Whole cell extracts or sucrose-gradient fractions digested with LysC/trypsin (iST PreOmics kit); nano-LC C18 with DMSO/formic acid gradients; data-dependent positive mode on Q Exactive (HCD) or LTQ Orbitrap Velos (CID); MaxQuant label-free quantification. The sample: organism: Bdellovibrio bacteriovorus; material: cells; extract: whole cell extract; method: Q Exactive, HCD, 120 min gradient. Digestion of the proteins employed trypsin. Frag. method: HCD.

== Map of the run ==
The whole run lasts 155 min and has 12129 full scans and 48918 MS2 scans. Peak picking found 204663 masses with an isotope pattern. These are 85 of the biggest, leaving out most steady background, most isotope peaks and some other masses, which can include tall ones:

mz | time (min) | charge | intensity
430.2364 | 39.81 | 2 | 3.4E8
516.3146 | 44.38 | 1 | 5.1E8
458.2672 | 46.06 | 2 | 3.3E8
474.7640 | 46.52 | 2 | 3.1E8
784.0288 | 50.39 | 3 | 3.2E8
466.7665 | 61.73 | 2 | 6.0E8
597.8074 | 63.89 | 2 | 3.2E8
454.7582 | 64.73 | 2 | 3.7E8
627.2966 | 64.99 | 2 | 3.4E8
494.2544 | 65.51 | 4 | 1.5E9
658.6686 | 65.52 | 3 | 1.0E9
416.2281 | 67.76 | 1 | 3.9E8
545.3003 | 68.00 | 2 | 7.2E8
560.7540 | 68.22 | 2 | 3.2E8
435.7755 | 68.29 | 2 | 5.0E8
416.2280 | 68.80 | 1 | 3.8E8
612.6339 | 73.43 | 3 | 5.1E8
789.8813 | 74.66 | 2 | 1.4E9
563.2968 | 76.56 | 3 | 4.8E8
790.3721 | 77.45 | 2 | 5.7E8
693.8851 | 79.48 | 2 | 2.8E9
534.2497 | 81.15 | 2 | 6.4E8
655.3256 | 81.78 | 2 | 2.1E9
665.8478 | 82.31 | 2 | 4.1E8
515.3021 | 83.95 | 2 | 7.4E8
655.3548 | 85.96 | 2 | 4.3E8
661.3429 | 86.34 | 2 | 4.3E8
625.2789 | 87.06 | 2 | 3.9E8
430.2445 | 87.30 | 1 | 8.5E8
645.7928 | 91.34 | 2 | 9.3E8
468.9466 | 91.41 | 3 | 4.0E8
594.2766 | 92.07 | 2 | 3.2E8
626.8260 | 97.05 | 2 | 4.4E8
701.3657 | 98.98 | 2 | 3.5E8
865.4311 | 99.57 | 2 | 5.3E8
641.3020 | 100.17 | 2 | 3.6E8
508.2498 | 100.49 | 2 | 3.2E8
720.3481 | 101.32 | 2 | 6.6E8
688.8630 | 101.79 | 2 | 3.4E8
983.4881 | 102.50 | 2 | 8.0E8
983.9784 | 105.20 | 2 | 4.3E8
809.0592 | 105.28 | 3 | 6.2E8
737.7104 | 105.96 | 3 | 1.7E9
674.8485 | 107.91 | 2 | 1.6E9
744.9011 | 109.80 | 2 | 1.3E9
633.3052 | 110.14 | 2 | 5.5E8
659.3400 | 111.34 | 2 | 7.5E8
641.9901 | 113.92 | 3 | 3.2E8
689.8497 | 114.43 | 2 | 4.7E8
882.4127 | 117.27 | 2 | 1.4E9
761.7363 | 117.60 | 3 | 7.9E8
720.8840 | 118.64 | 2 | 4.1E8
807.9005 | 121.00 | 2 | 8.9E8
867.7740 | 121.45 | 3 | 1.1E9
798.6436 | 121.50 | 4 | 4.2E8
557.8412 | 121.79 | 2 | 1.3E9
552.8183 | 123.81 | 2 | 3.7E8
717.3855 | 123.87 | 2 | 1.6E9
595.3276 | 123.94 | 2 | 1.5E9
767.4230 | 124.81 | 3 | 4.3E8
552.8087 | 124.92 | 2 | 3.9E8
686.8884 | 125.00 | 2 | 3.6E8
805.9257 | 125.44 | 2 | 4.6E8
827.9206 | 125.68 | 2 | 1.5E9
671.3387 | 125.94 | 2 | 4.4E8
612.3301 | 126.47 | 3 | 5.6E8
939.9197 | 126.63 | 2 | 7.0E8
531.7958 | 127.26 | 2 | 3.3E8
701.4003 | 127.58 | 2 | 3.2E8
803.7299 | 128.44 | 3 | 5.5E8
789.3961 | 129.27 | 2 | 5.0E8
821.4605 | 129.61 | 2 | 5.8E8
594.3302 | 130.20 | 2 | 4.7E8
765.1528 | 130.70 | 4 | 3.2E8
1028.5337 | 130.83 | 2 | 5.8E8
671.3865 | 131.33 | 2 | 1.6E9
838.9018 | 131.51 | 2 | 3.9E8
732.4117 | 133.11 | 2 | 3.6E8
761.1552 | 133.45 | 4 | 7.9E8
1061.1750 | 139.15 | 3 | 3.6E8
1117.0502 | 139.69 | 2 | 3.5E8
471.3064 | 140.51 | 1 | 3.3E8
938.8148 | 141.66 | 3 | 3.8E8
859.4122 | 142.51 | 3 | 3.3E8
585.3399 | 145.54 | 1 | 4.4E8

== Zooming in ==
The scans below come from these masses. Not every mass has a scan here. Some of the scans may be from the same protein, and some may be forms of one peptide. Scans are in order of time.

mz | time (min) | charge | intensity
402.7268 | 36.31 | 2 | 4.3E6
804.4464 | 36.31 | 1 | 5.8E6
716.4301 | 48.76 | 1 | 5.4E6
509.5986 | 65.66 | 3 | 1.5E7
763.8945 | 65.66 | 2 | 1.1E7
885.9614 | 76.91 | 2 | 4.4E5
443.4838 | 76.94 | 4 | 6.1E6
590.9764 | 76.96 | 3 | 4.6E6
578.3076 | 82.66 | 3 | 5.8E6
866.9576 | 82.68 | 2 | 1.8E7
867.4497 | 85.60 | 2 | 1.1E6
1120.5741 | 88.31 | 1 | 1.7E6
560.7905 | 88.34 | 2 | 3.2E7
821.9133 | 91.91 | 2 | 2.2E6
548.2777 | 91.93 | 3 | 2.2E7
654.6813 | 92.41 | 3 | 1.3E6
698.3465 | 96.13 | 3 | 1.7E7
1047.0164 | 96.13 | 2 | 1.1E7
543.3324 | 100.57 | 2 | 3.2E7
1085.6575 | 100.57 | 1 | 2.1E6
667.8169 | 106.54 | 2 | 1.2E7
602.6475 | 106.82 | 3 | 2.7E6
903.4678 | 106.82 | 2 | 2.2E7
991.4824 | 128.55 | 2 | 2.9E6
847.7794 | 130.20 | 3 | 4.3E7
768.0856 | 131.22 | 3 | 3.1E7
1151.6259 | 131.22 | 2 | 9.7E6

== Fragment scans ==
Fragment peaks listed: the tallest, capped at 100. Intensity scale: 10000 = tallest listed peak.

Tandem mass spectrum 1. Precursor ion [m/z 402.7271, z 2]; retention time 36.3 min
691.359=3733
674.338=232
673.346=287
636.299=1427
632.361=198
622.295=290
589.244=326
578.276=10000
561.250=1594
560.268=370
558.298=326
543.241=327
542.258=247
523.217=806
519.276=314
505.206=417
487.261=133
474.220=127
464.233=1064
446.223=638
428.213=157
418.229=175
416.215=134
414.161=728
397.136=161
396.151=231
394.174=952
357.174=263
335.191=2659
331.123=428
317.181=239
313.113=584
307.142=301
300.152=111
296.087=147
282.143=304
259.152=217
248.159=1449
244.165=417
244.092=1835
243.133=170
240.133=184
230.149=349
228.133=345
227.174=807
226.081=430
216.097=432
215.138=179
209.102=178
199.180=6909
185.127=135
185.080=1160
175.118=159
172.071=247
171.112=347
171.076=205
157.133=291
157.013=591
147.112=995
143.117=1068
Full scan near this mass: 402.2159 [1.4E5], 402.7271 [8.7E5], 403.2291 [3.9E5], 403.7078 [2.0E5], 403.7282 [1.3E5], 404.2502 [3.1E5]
Assigned peaks: y1 (147.112); y2 (248.159); y3 (335.191); y4 (464.233); y5 (578.276); y6 (691.359); b2 (227.174); y2-H2O (230.149); y3-H2O (317.181); y4-H2O (446.223); y5-H2O (560.268); y5-NH3 (561.250); y6-H2O (673.346); y6-NH3 (674.338); a2 (199.180); internal NE-CO (216.097); internal NE-H2O (226.081); internal IN (228.133); internal NE (244.092); internal NES-H2O (313.113); internal NES (331.123); internal INE (357.174)
Leading candidate: LINESTK
ID confidence: 99%
Protein: Methyl-accepting chemotaxis protein (mcpA, Q6MJE7)

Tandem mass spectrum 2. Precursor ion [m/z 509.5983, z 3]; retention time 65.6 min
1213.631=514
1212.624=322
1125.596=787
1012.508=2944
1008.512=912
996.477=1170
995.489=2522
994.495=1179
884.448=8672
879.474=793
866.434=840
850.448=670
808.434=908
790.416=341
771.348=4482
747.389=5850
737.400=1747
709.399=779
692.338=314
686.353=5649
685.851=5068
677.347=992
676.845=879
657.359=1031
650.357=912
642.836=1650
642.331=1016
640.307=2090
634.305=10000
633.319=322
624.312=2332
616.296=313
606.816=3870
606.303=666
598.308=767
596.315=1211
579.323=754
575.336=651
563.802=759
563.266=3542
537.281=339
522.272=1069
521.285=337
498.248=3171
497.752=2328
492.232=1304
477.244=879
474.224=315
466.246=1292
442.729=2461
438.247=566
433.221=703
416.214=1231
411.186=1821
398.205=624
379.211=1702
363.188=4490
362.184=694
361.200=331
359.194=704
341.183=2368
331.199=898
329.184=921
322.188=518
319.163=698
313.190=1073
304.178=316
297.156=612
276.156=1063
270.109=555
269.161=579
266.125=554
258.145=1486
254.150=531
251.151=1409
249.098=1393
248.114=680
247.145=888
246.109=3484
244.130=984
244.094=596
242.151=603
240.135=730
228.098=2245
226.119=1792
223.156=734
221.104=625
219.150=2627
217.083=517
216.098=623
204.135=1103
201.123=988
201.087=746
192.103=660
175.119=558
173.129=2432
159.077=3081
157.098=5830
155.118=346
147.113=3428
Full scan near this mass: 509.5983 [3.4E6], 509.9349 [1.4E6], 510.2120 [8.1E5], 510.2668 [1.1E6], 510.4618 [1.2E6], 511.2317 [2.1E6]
Assigned peaks: y1 (147.113); y2 (276.156); y3 (363.188); y4 (492.232); y5 (563.266); y6 (634.305); y7 (747.389); y8 (884.448); y8^2+ (442.729); y9 (1012.508); y10 (1125.596); y11 (1212.624); y11^2+ (606.816); y12^2+ (642.331); y13^2+ (685.851); b2 (157.098); b3 (244.130); y2-H2O (258.145); y4-H2O (474.224); y6-H2O (616.296); y8-H2O (866.434); y9-H2O (994.495); y9-NH3 (995.489); y9-H2O^2+ (497.752); y9-NH3^2+ (498.248); y11-NH3^2+ (598.308); y13-H2O^2+ (676.845); b3-H2O (226.119); b4-H2O (297.156); internal SA (159.077); internal SI-CO (173.129); internal AE (201.087); internal SI (201.123); internal ES (217.083); internal HI-CO (223.156); internal SAS-H2O (228.098); internal IQ (242.151); internal SAS (246.109); internal HI (251.151); internal QH (266.125); internal HIA (322.188); internal SIQ (329.184); internal SASI (359.194); internal IQH (379.211); internal SIQH (466.246); y13-H2O^2+ isotope (677.347); y13^2+ isotope (686.353)
Leading candidate: GVSASIQHIAAESEK
ID confidence: 99%
Protein: Methyl-accepting chemotaxis protein (mcpA, Q6MJE7)

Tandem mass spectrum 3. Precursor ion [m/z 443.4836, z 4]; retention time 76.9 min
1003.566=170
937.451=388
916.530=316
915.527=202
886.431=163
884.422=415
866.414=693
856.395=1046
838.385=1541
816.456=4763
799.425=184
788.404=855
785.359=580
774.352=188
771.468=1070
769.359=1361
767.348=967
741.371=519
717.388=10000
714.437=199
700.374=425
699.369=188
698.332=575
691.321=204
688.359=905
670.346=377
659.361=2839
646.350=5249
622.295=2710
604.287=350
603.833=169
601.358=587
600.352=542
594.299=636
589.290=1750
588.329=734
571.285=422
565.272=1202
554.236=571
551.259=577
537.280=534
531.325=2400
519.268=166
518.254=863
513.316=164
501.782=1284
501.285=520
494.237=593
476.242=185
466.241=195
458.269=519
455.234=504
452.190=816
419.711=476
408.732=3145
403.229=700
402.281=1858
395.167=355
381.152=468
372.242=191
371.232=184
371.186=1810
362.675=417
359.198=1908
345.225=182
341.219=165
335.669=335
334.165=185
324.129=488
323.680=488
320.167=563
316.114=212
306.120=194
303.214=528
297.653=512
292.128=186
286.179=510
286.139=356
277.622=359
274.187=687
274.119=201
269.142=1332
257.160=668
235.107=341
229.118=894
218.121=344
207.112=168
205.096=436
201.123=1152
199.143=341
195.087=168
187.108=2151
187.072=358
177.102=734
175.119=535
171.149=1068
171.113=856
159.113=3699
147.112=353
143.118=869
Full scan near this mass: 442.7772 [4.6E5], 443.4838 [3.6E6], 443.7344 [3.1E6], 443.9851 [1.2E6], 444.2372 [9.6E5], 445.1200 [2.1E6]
Assigned peaks: y1 (147.112); y2 (303.214); y3 (402.281); y4 (531.325); y5 (646.350); y5^2+ (323.680); y6 (717.388); y6^2+ (359.198); y7 (816.456); y7^2+ (408.732); y8 (915.527); y8^2+ (458.269); y9^2+ (501.782); y11^2+ (603.833); b4 (395.167); b5 (452.190); b6 (565.272); b7 (622.295); b8 (769.359); b9 (856.395); y4-H2O (513.316); y4-H2O^2+ (257.160); y7-NH3 (799.425); b7-H2O (604.287); b9-H2O (838.385); b10-H2O (937.451); a6 (537.280); a7 (594.299); a8 (741.371); internal GL-CO (143.118); internal SV-CO (159.113); internal GL (171.113); internal VV-CO (171.149); internal GF-CO (177.102); internal GE (187.072); internal SV (187.108); internal HG (195.087); internal VV (199.143); internal EV-CO (201.123); internal GF (205.096); internal FS-CO (207.112); internal EV (229.118); internal FS (235.107); internal GFS-H2O (274.119); internal VAD (286.139); internal GFS (292.128); internal GEH-H2O (306.120); internal ADE (316.114); internal GEH (324.129); internal GEHG (381.152)
Leading candidate: AGEHGLGFSVVADEVRK
ID confidence: 99%
Protein: Methyl-accepting chemotaxis protein (mcpA, Q6MJE7)

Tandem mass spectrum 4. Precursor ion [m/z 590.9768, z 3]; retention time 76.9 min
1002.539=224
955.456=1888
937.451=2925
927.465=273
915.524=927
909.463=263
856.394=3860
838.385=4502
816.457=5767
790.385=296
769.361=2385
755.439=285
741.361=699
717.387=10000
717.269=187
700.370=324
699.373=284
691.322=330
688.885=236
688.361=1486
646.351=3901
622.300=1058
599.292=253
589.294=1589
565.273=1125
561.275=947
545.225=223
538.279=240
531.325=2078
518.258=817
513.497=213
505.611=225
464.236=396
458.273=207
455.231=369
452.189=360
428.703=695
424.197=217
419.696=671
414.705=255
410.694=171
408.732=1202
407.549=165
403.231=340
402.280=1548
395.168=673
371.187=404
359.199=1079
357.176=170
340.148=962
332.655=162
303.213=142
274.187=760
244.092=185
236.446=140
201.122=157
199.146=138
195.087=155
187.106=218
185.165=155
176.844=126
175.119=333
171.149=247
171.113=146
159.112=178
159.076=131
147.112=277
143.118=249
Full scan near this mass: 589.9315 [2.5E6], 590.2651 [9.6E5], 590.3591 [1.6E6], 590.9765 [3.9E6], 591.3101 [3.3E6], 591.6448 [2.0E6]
The same neutral mass as scan 3, at another charge and at about the same time. The peaks in common include scan 3's y4, y5, y6, y6^2+, y7, y7^2+, y8 and y8^2+.
Assigned peaks: y1 (147.112); y2 (303.213); y3 (402.280); y4 (531.325); y5 (646.351); y6 (717.387); y6^2+ (359.199); y7 (816.457); y7^2+ (408.732); y8 (915.524); y8^2+ (458.273); y13^2+ (688.885); b4 (395.168); b5 (452.189); b6 (565.273); b7 (622.300); b8 (769.361); b9 (856.394); b9^2+ (428.703); b10 (955.456); y6-H2O (699.373); y6-NH3 (700.370); b9-H2O (838.385); b9-H2O^2+ (419.696); b10-H2O (937.451); a5 (424.197); a10 (927.465); internal GL-CO (143.118); internal SV-CO (159.112); internal GL (171.113); internal SV (187.106); internal HG (195.087)
Leading candidate: AGEHGLGFSVVADEVRK
ID confidence: 99%
Protein: Methyl-accepting chemotaxis protein (mcpA, Q6MJE7)

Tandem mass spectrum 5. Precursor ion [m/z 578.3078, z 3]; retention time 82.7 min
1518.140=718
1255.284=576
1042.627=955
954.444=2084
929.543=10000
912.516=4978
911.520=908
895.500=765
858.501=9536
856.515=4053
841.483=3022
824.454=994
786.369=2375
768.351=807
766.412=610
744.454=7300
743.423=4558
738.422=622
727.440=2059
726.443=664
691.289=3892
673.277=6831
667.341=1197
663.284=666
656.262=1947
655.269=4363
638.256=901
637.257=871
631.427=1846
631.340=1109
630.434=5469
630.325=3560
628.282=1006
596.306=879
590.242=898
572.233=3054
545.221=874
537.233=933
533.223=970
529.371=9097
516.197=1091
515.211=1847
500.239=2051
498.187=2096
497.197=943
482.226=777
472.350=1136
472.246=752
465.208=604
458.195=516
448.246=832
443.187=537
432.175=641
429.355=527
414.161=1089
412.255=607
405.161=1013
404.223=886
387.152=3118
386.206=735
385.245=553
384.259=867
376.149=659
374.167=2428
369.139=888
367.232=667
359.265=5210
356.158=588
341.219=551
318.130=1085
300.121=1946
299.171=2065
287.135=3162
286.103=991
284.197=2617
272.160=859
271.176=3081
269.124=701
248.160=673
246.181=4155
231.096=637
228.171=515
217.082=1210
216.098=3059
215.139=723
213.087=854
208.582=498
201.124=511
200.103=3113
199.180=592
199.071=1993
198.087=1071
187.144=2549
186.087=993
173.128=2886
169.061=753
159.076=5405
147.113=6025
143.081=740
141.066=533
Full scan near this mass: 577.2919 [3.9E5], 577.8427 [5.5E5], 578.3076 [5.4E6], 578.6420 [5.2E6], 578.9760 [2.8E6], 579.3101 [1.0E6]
Assigned peaks: y1 (147.113); y2 (246.181); y3 (359.265); y4 (472.350); y5 (529.371); y7 (744.454); y8 (858.501); y9 (929.543); y10 (1042.627); b2 (159.076); b3 (287.135); b4 (374.167); b6 (590.242); b7 (691.289); y2-H2O (228.171); y7-NH3 (727.440); y8-NH3 (841.483); y9-NH3 (912.516); b2-H2O (141.066); b3-H2O (269.124); b4-H2O (356.158); b5-H2O (443.187); b6-H2O (572.233); b7-H2O (673.277); b8-H2O (786.369); internal AN (186.087); internal TI-CO (187.144); internal QS-H2O (198.087); internal SE-H2O (199.071); internal ET-H2O (213.087); internal TI (215.139); internal QS (216.098); internal SE (217.082); internal ET (231.096); internal TGI (272.160); internal GIL (284.197); internal SET-H2O (300.121); internal SET (318.130); internal TGIL (385.245); internal NTGI (386.206); internal SSET (405.161); internal QSSE (432.175)
Leading candidate: SAQSSETIANNTGILVK
ID confidence: 99%
Protein: Methyl-accepting chemotaxis protein (mcpA, Q6MJE7)
Likely also present: AAGVLLGPEVTK [z=2] - b2 (143.081); b3 (200.103); y2 (248.160); b4 (299.171); b5 (412.255); y8 (856.515)

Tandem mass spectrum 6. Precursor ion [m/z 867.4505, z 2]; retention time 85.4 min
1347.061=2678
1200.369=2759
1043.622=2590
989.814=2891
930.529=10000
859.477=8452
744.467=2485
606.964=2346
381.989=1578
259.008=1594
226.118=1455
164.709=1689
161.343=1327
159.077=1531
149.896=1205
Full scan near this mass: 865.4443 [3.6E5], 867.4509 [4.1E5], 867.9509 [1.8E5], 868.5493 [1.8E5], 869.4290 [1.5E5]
Against scan 5, the neutral mass is about 0.98 Da heavier. The peaks in common include scan 5's b2 and y7. Shifted by that mass: scan 5's y8 to 859.477, y9 to 930.529, y10 to 1043.622.
Assigned peaks: y7 (744.467); y8 (859.477); y9 (930.529); y10 (1043.622); b2 (159.077)
Leading candidate: SAQSSETIAN(+0.98)NTGILVK
ID confidence: 80%
Could also be: SAQSSETIANN(+0.98)TGILVK 10%
Protein: Methyl-accepting chemotaxis protein (mcpA, Q6MJE7)

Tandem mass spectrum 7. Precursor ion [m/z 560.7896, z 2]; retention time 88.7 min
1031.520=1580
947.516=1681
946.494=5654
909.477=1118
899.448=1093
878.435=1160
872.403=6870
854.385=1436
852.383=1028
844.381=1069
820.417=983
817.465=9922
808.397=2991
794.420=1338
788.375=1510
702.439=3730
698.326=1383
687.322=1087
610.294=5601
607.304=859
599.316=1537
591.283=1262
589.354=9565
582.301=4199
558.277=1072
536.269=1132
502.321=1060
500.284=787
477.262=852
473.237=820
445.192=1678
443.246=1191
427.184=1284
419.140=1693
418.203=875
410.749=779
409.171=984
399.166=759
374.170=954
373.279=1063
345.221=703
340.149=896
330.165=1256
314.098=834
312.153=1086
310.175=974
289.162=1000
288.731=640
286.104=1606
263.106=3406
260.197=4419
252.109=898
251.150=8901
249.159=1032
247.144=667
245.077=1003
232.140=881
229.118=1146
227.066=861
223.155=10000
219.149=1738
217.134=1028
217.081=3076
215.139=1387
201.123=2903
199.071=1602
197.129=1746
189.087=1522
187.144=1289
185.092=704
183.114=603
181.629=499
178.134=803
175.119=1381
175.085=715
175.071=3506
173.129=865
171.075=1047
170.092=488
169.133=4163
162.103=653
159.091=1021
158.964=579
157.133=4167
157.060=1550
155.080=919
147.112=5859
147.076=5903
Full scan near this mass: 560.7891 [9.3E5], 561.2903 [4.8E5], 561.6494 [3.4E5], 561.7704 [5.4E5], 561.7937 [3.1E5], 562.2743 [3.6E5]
Assigned peaks: y1 (147.112); y2 (260.197); y3 (373.279); y4 (502.321); y5 (589.354); y6 (702.439); y7 (817.465); b2 (175.071); b4 (419.140); b2-H2O (157.060); b3-H2O (286.104); a2 (147.076); internal ISE-H2O (312.153); internal ISE (330.165); internal ISEI (443.246); internal SEDI (445.192)
Leading candidate: SSEDISEIIK
ID confidence: 99%
Protein: Methyl-accepting chemotaxis protein (mcpA, Q6MJE7)

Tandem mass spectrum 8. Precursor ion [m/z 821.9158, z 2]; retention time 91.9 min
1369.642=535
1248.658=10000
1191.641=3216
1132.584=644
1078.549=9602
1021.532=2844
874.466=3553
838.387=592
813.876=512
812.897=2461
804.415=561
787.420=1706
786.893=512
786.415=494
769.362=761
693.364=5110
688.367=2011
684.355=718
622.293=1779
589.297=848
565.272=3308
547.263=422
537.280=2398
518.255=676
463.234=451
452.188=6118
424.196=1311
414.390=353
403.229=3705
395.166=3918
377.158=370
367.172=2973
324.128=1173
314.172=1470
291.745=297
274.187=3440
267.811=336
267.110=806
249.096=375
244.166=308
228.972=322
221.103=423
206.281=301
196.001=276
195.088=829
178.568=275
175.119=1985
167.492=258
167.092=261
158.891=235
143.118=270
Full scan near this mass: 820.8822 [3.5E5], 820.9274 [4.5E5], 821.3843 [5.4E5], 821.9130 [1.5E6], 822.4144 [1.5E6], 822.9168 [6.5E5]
Against scan 3, this peptide measures about 128.09 Da lighter. The peaks in common include that scan's b4, b5, b6, b7 and b8. Shifted by that mass: scan 3's y3 to 274.187 (y2 here), y4 to 403.229 (y3 here), y5 to 518.255 (y4 here), y6 to 589.297 (y5 here), y7 to 688.367 (y6 here).
Assigned peaks: y1 (175.119); y2 (274.187); y3 (403.229); y4 (518.255); y5 (589.297); y6 (688.367); y7 (787.420); y8 (874.466); y9 (1021.532); y10 (1078.549); y11 (1191.641); y12 (1248.658); y13^2+ (693.364); b4 (395.166); b5 (452.188); b6 (565.272); b7 (622.293); b8 (769.362); b14 (1369.642); y13-H2O^2+ (684.355); b4-H2O (377.158); b6-H2O (547.263); b9-H2O (838.387); a4 (367.172); a5 (424.196); a6 (537.280); precursor-H2O^2+ (812.897); internal HG-CO (167.092); internal HG (195.088); internal EH-H2O (249.096); internal EH (267.110); internal GEH (324.128)
Leading candidate: AGEHGLGFSVVADEVR
ID confidence: 99%
Protein: Methyl-accepting chemotaxis protein (mcpA, Q6MJE7)

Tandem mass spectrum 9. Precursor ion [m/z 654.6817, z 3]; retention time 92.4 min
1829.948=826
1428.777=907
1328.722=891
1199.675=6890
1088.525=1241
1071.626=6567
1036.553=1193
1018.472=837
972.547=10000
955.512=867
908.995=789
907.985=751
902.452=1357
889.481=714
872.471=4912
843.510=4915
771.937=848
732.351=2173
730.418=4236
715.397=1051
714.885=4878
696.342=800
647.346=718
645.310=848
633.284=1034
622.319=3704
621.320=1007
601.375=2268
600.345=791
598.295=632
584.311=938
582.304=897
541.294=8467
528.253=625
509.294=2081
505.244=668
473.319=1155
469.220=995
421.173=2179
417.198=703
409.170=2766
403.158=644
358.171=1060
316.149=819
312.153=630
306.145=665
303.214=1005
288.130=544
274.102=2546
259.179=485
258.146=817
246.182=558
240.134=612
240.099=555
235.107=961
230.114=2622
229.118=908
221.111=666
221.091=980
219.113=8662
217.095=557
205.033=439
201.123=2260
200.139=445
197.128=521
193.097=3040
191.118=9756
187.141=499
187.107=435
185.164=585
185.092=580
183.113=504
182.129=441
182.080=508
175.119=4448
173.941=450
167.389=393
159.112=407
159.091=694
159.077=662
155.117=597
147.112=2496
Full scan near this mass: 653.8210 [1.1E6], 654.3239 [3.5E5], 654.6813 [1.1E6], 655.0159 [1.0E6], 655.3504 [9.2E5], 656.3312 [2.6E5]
Assigned peaks: y1 (175.119); y2 (303.214); y4 (473.319); y5 (601.375); y6 (730.418); y7 (843.510); y8 (972.547); y9 (1071.626); y10 (1199.675); y10^2+ (600.345); y12 (1428.777); y12^2+ (714.885); y15^2+ (872.471); y16^2+ (907.985); b2 (219.113); b3 (306.145); b4 (421.173); y8-NH3 (955.512); b3-H2O (288.130); b4-H2O (403.158); a2 (191.118); internal AS (159.077); internal DI-CO (201.123); internal DI (229.118); internal TQ (230.114); internal ASD (274.102); internal SDI (316.149); internal TQQ (358.171); internal SDIT (417.198)
Leading candidate: FASDITQQVELEQAVKR
ID confidence: 99%
Protein: Methyl-accepting chemotaxis protein (mcpA, Q6MJE7)

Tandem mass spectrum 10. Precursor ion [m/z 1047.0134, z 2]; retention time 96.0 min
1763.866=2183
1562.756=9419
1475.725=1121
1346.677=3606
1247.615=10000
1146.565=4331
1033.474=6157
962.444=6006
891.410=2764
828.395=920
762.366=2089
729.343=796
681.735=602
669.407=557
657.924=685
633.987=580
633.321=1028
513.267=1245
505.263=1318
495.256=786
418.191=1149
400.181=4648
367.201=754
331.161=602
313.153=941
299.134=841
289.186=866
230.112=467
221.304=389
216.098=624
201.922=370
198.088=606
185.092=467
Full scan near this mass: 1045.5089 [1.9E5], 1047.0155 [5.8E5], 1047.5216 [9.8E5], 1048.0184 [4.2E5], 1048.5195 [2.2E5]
Assigned peaks: y3 (289.186); y5 (505.263); y6 (633.321); y7 (762.366); y8 (891.410); y9 (962.444); y10 (1033.474); y11 (1146.565); y12 (1247.615); y13 (1346.677); y14 (1475.725); y15 (1562.756); b3 (331.161); b4 (418.191); b2-H2O (185.092); b3-H2O (313.153); b4-H2O (400.181); b5-H2O (513.267); b7-H2O (729.343); internal QS-H2O (198.088); internal QS (216.098); internal TQ (230.112)
Leading candidate: TTQSISEVTLAAEEQSEAAK
ID confidence: 99%
Protein: Methyl-accepting chemotaxis protein (mcpA, Q6MJE7)

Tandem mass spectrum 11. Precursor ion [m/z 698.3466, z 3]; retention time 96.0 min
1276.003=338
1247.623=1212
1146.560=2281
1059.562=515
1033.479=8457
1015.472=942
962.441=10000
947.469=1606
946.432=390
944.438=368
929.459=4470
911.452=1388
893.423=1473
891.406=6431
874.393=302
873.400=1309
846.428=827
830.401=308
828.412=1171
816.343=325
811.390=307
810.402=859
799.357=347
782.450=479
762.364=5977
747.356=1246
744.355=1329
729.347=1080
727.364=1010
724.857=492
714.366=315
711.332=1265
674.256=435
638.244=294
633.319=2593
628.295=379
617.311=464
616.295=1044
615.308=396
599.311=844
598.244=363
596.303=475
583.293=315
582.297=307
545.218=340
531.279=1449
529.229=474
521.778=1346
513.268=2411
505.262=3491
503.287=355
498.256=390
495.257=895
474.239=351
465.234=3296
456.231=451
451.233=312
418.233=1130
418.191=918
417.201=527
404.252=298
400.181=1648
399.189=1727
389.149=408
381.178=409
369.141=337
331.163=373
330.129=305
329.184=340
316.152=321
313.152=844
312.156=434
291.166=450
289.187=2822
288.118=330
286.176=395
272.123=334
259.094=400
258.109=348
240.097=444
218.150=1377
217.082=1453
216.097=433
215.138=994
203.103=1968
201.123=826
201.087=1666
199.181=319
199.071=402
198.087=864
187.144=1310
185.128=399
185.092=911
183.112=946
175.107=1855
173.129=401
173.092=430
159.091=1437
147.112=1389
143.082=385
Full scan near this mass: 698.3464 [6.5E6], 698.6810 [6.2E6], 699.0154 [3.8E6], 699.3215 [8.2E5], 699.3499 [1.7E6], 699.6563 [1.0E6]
The same neutral mass as scan 10, in a different charge state and at about the same time. The peaks in common include scan 10's y5, y6, y7, y8, y9, y10, y11 and y12.
Assigned peaks: y1 (147.112); y2 (218.150); y3 (289.187); y4 (418.233); y5 (505.262); y6 (633.319); y7 (762.364); y8 (891.406); y9 (962.441); y10 (1033.479); y11 (1146.560); y12 (1247.623); b2 (203.103); b3 (331.163); b4 (418.191); b5 (531.279); b7 (747.356); b8 (846.428); b9 (947.469); y2-NH3 (201.123); y6-H2O (615.308); y6-NH3 (616.295); y7-H2O (744.355); y8-H2O (873.400); y9-H2O (944.438); y10-H2O (1015.472); b2-H2O (185.092); b3-H2O (313.152); b4-H2O (400.181); b5-H2O (513.268); b7-H2O (729.347); b8-H2O (828.412); b9-H2O (929.459); a2 (175.107); internal AA (143.082); internal AE-CO (173.092); internal LA (185.128); internal TL-CO (187.144); internal QS-H2O (198.087); internal SE-H2O (199.071); internal AE (201.087); internal TL (215.138); internal QS (216.097); internal SE (217.082); internal EQ-H2O (240.097); internal EQ (258.109); internal EE (259.094); internal AAE (272.123); internal TLA (286.176); internal SEA (288.118); internal SEV (316.152); internal QSI (329.184); internal AEE (330.129); internal SISE (417.201)
Leading candidate: TTQSISEVTLAAEEQSEAAK
ID confidence: 99%
Protein: Methyl-accepting chemotaxis protein (mcpA, Q6MJE7)

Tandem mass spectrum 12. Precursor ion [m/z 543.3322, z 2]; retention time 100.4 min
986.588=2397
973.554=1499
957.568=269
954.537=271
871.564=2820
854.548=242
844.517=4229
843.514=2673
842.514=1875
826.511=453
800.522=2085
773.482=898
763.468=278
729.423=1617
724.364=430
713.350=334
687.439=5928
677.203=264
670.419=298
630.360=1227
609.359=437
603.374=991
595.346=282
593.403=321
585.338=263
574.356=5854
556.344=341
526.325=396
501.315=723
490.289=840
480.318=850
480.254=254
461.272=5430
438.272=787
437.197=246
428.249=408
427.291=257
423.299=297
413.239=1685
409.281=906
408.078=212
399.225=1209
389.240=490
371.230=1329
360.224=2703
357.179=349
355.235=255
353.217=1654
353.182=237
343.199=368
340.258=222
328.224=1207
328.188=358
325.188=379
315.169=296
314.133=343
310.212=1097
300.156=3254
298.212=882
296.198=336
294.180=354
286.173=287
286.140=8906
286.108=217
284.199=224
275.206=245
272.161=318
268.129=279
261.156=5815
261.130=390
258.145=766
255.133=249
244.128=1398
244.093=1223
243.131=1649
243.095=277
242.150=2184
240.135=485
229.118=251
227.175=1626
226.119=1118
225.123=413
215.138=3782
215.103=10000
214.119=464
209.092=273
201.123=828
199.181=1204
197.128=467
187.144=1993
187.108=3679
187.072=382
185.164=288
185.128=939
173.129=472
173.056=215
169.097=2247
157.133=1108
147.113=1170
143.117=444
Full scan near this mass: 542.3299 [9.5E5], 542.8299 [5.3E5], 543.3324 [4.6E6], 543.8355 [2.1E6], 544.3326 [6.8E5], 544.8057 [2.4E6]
Assigned peaks: y1 (147.113); y2 (261.156); y3 (360.224); y4 (461.272); y5 (574.356); y6 (687.439); y7 (800.522); y8 (871.564); y9 (986.588); b2 (215.103); b3 (286.140); b4 (399.225); y2-NH3 (244.128); y3-NH3 (343.199); y5-H2O (556.344); y6-NH3 (670.419); b3-H2O (268.129); a2 (187.108); a3 (258.145); a4 (371.230); internal AL-CO (157.133); internal TV-CO (173.129); internal AL (185.128); internal DA (187.072); internal LT-CO (187.144); internal LT-H2O (197.128); internal LL-CO (199.181); internal TV (201.123); internal VN (214.119); internal LT (215.138); internal LL (227.175); internal ALL (298.212); internal DAL (300.156); internal LLT-H2O (310.212); internal TVN (315.169); internal LLT (328.224); internal LLL (340.258); internal DALL (413.239); internal LLTV (427.291); internal LTVN (428.249)
Leading candidate: VDALLLTVNK
ID confidence: 99%
Protein: Methyl-accepting chemotaxis protein (mcpA, Q6MJE7)

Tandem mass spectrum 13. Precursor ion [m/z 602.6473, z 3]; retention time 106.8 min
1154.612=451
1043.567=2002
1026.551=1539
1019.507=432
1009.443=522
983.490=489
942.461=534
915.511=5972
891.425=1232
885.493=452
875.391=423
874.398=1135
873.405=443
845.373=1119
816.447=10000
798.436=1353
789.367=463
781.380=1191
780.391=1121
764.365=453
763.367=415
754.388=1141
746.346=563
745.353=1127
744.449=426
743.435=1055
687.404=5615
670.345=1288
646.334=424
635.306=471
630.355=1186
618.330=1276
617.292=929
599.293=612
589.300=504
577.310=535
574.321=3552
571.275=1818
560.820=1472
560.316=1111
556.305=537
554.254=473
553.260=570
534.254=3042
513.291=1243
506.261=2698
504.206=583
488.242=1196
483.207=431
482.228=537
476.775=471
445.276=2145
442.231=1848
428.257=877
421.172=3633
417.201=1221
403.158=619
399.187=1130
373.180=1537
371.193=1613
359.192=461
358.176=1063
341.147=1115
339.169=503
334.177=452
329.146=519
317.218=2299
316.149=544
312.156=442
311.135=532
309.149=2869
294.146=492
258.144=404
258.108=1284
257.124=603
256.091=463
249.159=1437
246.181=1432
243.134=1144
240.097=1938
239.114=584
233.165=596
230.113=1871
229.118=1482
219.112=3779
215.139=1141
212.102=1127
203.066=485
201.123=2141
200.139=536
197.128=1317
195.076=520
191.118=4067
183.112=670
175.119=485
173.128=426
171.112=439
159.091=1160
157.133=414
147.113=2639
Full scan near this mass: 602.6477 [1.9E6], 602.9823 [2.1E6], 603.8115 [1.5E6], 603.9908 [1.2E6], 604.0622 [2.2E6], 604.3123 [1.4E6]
Against scan 9, the neutral mass is about 156.10 Da lighter. Recurring here: scan 9's b2 and b4. Moved by the same mass: that scan's y2 to 147.113 (y1 here), y4 to 317.218 (y3 here), y5 to 445.276 (y4 here), y6 to 574.321 (y5 here), y7 to 687.404 (y6 here).
Assigned peaks: y1 (147.113); y2 (246.181); y3 (317.218); y4 (445.276); y5 (574.321); y6 (687.404); y7 (816.447); y8 (915.511); y9 (1043.567); b2 (219.112); b4 (421.172); b5 (534.254); b6 (635.306); b7 (763.367); b8 (891.425); y4-NH3 (428.257); y5-H2O (556.305); y7-H2O (798.436); y9-NH3 (1026.551); y9-H2O^2+ (513.291); y10-NH3 (1154.612); y10-H2O^2+ (577.310); b4-H2O (403.158); b6-H2O (617.292); b7-H2O (745.353); b7-NH3 (746.346); b8-H2O (873.405); b8-NH3 (874.398); a2 (191.118); a5 (506.261); internal AV (171.112); internal IT-H2O (197.128); internal DI-CO (201.123); internal SD (203.066); internal TQ-H2O (212.102); internal IT (215.139); internal DI (229.118); internal TQ (230.113); internal EQ-H2O (240.097); internal EL (243.134); internal QQ (257.124); internal EQ (258.108); internal EQA-H2O (311.135); internal SDI (316.149); internal EQA (329.146); internal LEQ (371.193); internal SDIT (417.201); internal LEQA (442.231)
Leading candidate: FASDITQQVELEQAVK
ID confidence: 99%
Protein: Methyl-accepting chemotaxis protein (mcpA, Q6MJE7)

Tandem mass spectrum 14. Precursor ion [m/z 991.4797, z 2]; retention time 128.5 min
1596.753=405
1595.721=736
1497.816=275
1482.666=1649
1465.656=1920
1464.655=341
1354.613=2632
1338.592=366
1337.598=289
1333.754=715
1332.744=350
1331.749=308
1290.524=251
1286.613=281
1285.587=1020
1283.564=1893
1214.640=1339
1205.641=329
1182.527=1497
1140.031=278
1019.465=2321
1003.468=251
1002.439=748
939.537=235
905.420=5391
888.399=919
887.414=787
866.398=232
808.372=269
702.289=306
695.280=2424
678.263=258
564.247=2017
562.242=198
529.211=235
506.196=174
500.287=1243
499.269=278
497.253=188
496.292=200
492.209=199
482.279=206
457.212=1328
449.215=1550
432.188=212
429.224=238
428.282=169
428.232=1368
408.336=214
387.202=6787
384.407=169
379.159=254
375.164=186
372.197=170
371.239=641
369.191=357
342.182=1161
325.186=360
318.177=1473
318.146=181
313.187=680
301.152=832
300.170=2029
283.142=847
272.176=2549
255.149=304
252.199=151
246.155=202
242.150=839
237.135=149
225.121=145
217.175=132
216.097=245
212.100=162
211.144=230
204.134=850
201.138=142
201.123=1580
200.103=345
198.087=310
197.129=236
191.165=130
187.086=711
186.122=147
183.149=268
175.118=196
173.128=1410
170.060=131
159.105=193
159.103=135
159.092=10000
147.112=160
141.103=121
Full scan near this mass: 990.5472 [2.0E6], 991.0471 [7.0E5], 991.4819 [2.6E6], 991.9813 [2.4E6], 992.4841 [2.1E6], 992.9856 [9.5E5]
Assigned peaks: y1 (147.112); y2 (204.134); y3 (318.177); y4 (449.215); y5 (564.247); y6 (695.280); y7 (808.372); y8 (905.420); y9 (1019.465); y10 (1182.527); y11 (1283.564); y12 (1354.613); y13 (1482.666); b2 (201.123); b3 (387.202); b4 (500.287); y2-H2O (186.122); y3-NH3 (301.152); y4-NH3 (432.188); y6-NH3 (678.263); y8-H2O (887.414); y8-NH3 (888.399); y9-NH3 (1002.439); y12-NH3 (1337.598); y13-H2O (1464.655); y13-NH3 (1465.656); b3-H2O (369.191); b4-H2O (482.279); a2 (173.128); internal PI-CO (183.149); internal QA (200.103); internal PI (211.144); internal IQ (242.150); internal IW-CO (272.176); internal IW (300.170); internal IQA (313.187); internal NPI (325.186); internal PIM (342.182); internal YNP (375.164); internal TYN (379.159); internal WIQ (428.232); internal PIMD (457.212); internal WIQA (499.269); internal PIMDMN (702.289); immonium W (159.092); y12-NH3 isotope (1338.592)
Leading candidate: SIWIQATYNPIMDMNGK
ID confidence: 99%
Protein: Methyl-accepting chemotaxis protein (mcpA, Q6MJE7)

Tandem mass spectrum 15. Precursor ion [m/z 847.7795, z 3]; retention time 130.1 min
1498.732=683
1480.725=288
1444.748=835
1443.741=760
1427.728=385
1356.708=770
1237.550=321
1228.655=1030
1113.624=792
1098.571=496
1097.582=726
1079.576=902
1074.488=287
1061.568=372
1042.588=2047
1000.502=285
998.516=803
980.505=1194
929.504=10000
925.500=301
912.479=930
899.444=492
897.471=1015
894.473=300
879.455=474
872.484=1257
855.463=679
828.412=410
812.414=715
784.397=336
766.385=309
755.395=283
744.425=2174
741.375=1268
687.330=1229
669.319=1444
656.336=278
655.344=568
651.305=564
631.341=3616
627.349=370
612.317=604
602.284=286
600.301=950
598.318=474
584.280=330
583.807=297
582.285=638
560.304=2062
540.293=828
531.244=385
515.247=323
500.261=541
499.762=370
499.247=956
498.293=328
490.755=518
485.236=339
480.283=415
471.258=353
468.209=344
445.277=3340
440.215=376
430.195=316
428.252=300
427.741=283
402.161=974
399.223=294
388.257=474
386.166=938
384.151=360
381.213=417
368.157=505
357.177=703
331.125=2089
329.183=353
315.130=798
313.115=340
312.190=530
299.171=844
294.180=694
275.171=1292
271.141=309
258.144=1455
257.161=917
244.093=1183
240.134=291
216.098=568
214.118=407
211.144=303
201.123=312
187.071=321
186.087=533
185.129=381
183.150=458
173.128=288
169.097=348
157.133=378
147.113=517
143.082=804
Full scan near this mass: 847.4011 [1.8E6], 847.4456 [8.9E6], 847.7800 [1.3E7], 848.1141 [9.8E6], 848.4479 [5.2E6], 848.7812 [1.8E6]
Assigned peaks: y1 (147.113); y2 (275.171); y3 (388.257); y4 (445.277); y5 (560.304); y6 (631.341); y7 (744.425); y8 (872.484); y9 (929.504); y10 (1042.588); y11 (1113.624); y12 (1228.655); y14 (1356.708); y15 (1443.741); b2 (143.082); b3 (214.118); b4 (271.141); b5 (386.166); b6 (499.247); b7 (600.301); b8 (687.330); b10 (897.471); b11 (998.516); b12 (1097.582); b17 (1498.732); y2-H2O (257.161); y2-NH3 (258.144); y4-NH3 (428.252); y8-NH3 (855.463); y8-H2O^2+ (427.741); y9-NH3 (912.479); b5-H2O (368.157); b7-H2O (582.285); b8-H2O (669.319); b10-H2O (879.455); b11-H2O (980.505); b12-H2O (1079.576); b17-H2O (1480.725); a6 (471.258); internal AI-CO (157.133); internal TV-CO (173.128); internal PI-CO (183.150); internal AI (185.129); internal GQ (186.087); internal AD (187.071); internal TV (201.123); internal PI (211.144); internal SGA (216.098); internal AGD (244.093); internal PIT-H2O (294.180); internal IGQ (299.171); internal PIT (312.190); internal AAGD (315.130); internal SGAD (331.125); internal AGDL (357.177); internal LTSP (399.223); internal PITVS (498.293); y15 isotope (1444.748)
Leading candidate: AAAGDLTSPITVSGADAIGQLADGIQK selected as M+1
ID confidence: 99%
Protein: Methyl-accepting chemotaxis protein (mcpA, Q6MJE7)

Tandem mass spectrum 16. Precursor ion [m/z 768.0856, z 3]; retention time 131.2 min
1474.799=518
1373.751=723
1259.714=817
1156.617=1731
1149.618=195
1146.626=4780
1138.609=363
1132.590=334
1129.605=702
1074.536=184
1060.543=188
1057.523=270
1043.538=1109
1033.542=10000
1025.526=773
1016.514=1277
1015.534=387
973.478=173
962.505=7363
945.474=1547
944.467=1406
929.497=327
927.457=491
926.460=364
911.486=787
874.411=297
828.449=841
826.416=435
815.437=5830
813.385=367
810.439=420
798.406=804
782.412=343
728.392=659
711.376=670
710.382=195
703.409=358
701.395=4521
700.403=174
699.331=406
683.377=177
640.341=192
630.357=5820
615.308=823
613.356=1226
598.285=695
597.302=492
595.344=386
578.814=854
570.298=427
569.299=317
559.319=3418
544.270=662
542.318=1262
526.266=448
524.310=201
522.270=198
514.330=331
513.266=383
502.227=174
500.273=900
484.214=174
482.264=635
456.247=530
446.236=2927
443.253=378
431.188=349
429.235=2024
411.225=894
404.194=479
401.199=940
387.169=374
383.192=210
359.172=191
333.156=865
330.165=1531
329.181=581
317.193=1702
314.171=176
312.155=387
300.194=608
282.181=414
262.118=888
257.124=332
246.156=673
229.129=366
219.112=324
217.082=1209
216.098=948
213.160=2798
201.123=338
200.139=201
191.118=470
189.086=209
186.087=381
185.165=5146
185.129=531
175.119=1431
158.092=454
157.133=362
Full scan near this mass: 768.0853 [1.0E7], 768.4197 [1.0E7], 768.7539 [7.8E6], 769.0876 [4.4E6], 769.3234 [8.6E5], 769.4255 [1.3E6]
Assigned peaks: y1 (175.119); y2 (246.156); y3 (317.193); y4 (446.236); y5 (559.319); y6 (630.357); y7 (701.395); y8 (815.437); y9 (962.505); y10 (1033.542); y11 (1146.626); y12 (1259.714); y13 (1373.751); y14 (1474.799); b2 (213.160); b3 (300.194); b4 (429.235); b5 (542.318); b6 (613.356); b8 (828.449); b9 (929.497); b10 (1043.538); b11 (1156.617); y1-NH3 (158.092); y2-NH3 (229.129); y7-H2O (683.377); y8-NH3 (798.406); y9-NH3 (945.474); y10-H2O (1015.534); y10-NH3 (1016.514); y11-NH3 (1129.605); b3-H2O (282.181); b4-H2O (411.225); b5-H2O (524.310); b6-H2O (595.344); b8-H2O (810.439); b9-H2O (911.486); b10-H2O (1025.526); b11-H2O (1138.609); a2 (185.165); internal IA-CO (157.133); internal IA (185.129); internal NA (186.087); internal SE-CO (189.086); internal AF-CO (191.118); internal IS (201.123); internal SQ (216.098); internal SE (217.082); internal AF (219.112); internal NAA (257.124); internal FN (262.118); internal ISE-H2O (312.155); internal EIA (314.171); internal TNL (329.181); internal ISE (330.165); internal AFN (333.156); internal AFNA (404.194); internal SQTN (431.188); internal ISEI (443.253)
Leading candidate: VISEIASQTNLLAFNAAIEAAR
ID confidence: 99%
Protein: Methyl-accepting chemotaxis protein (mcpA, Q6MJE7)

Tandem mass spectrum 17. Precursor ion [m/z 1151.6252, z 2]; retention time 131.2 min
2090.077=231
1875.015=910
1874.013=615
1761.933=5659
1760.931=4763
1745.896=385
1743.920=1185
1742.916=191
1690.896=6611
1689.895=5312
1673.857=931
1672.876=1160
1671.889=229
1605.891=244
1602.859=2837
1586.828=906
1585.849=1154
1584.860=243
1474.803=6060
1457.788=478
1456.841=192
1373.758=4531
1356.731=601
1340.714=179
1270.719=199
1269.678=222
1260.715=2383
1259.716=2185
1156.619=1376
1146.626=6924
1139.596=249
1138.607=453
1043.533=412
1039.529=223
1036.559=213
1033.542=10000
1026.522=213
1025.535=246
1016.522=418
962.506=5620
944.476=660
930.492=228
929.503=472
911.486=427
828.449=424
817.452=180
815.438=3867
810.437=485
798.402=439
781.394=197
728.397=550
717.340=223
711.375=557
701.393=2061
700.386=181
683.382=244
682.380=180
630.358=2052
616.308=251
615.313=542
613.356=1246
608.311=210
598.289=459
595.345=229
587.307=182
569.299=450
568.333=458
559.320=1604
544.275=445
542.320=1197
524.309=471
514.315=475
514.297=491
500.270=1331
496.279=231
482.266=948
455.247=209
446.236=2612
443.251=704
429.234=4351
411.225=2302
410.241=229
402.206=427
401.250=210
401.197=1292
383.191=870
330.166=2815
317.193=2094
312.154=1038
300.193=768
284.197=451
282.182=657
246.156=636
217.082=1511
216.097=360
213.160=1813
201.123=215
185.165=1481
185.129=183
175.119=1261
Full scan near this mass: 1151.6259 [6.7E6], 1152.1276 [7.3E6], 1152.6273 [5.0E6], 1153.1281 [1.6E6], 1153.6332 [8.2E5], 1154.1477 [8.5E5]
Same neutral mass as scan 16, in a different charge state and at about the same time. The peaks in common include that scan's y7, y8, y9, y10, y11, y12, y13 and y14.
Assigned peaks: y1 (175.119); y2 (246.156); y3 (317.193); y4 (446.236); y5 (559.320); y6 (630.358); y7 (701.393); y8 (815.438); y9 (962.506); y10 (1033.542); y11 (1146.626); y12 (1259.716); y13 (1373.758); y14 (1474.803); y15 (1602.859); y16 (1689.895); y17 (1760.931); y18 (1874.013); y20 (2090.077); b2 (213.160); b3 (300.193); b4 (429.234); b5 (542.320); b6 (613.356); b7 (700.386); b8 (828.449); b9 (929.503); b10 (1043.533); b11 (1156.619); b17 (1743.920); y7-H2O (683.382); y10-NH3 (1016.522); y13-NH3 (1356.731); y14-NH3 (1457.788); y15-H2O (1584.860); y16-H2O (1671.889); y17-H2O (1742.916); b3-H2O (282.182); b4-H2O (411.225); b5-H2O (524.309); b6-H2O (595.345); b7-H2O (682.380); b8-H2O (810.437); b9-H2O (911.486); b10-H2O (1025.535); b11-H2O (1138.607); b11-NH3 (1139.596); a2 (185.165); internal IA (185.129); internal IS (201.123); internal SQ (216.097); internal SE (217.082); internal ISE-H2O (312.154); internal ISE (330.166); internal ISEI (443.251); y12 isotope (1260.715); y16 isotope (1690.896); y17 isotope (1761.933); y18 isotope (1875.015)
Leading candidate: VISEIASQTNLLAFNAAIEAAR
ID confidence: 99%
Protein: Methyl-accepting chemotaxis protein (mcpA, Q6MJE7)

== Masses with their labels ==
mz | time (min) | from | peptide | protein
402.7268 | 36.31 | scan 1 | LINESTK | mcpA
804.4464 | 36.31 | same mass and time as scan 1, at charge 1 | LINESTK | mcpA
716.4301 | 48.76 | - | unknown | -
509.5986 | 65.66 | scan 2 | GVSASIQHIAAESEK | mcpA
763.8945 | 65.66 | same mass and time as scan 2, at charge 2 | GVSASIQHIAAESEK | mcpA
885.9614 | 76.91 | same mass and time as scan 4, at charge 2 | AGEHGLGFSVVADEVRK | mcpA
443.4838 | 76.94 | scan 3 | AGEHGLGFSVVADEVRK | mcpA
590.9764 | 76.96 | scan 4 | AGEHGLGFSVVADEVRK | mcpA
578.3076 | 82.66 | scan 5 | SAQSSETIANNTGILVK | mcpA
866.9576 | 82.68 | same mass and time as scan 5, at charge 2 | SAQSSETIANNTGILVK | mcpA
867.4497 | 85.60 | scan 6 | SAQSSETIAN(+0.98)NTGILVK (site uncertain) | mcpA
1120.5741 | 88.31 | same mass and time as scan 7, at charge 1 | SSEDISEIIK | mcpA
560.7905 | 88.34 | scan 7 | SSEDISEIIK | mcpA
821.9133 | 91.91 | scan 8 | AGEHGLGFSVVADEVR | mcpA
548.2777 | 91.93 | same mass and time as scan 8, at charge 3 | AGEHGLGFSVVADEVR | mcpA
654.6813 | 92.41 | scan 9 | FASDITQQVELEQAVKR | mcpA
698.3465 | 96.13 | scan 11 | TTQSISEVTLAAEEQSEAAK | mcpA
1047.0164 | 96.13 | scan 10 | TTQSISEVTLAAEEQSEAAK | mcpA
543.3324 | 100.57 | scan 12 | VDALLLTVNK | mcpA
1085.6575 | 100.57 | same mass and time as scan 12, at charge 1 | VDALLLTVNK | mcpA
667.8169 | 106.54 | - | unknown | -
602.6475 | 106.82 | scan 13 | FASDITQQVELEQAVK | mcpA
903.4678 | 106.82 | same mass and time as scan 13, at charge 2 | FASDITQQVELEQAVK | mcpA
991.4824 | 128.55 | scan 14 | SIWIQATYNPIMDMNGK | mcpA
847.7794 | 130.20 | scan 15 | AAAGDLTSPITVSGADAIGQLADGIQK selected as M+1 | mcpA
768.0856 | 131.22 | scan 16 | VISEIASQTNLLAFNAAIEAAR | mcpA
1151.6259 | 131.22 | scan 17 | VISEIASQTNLLAFNAAIEAAR | mcpA

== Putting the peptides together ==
- Scans 1, 2, 3, 4, 5, 6, 7, 8, 9, 10, 11, 12, 13, 14, 15, 16 and 17: 13 peptides of Methyl-accepting chemotaxis protein (mcpA, Q6MJE7). These scans cover residues 373-389, 396-412, 421-457, 556-604, 619-625 and 651-702 of its 716 residues.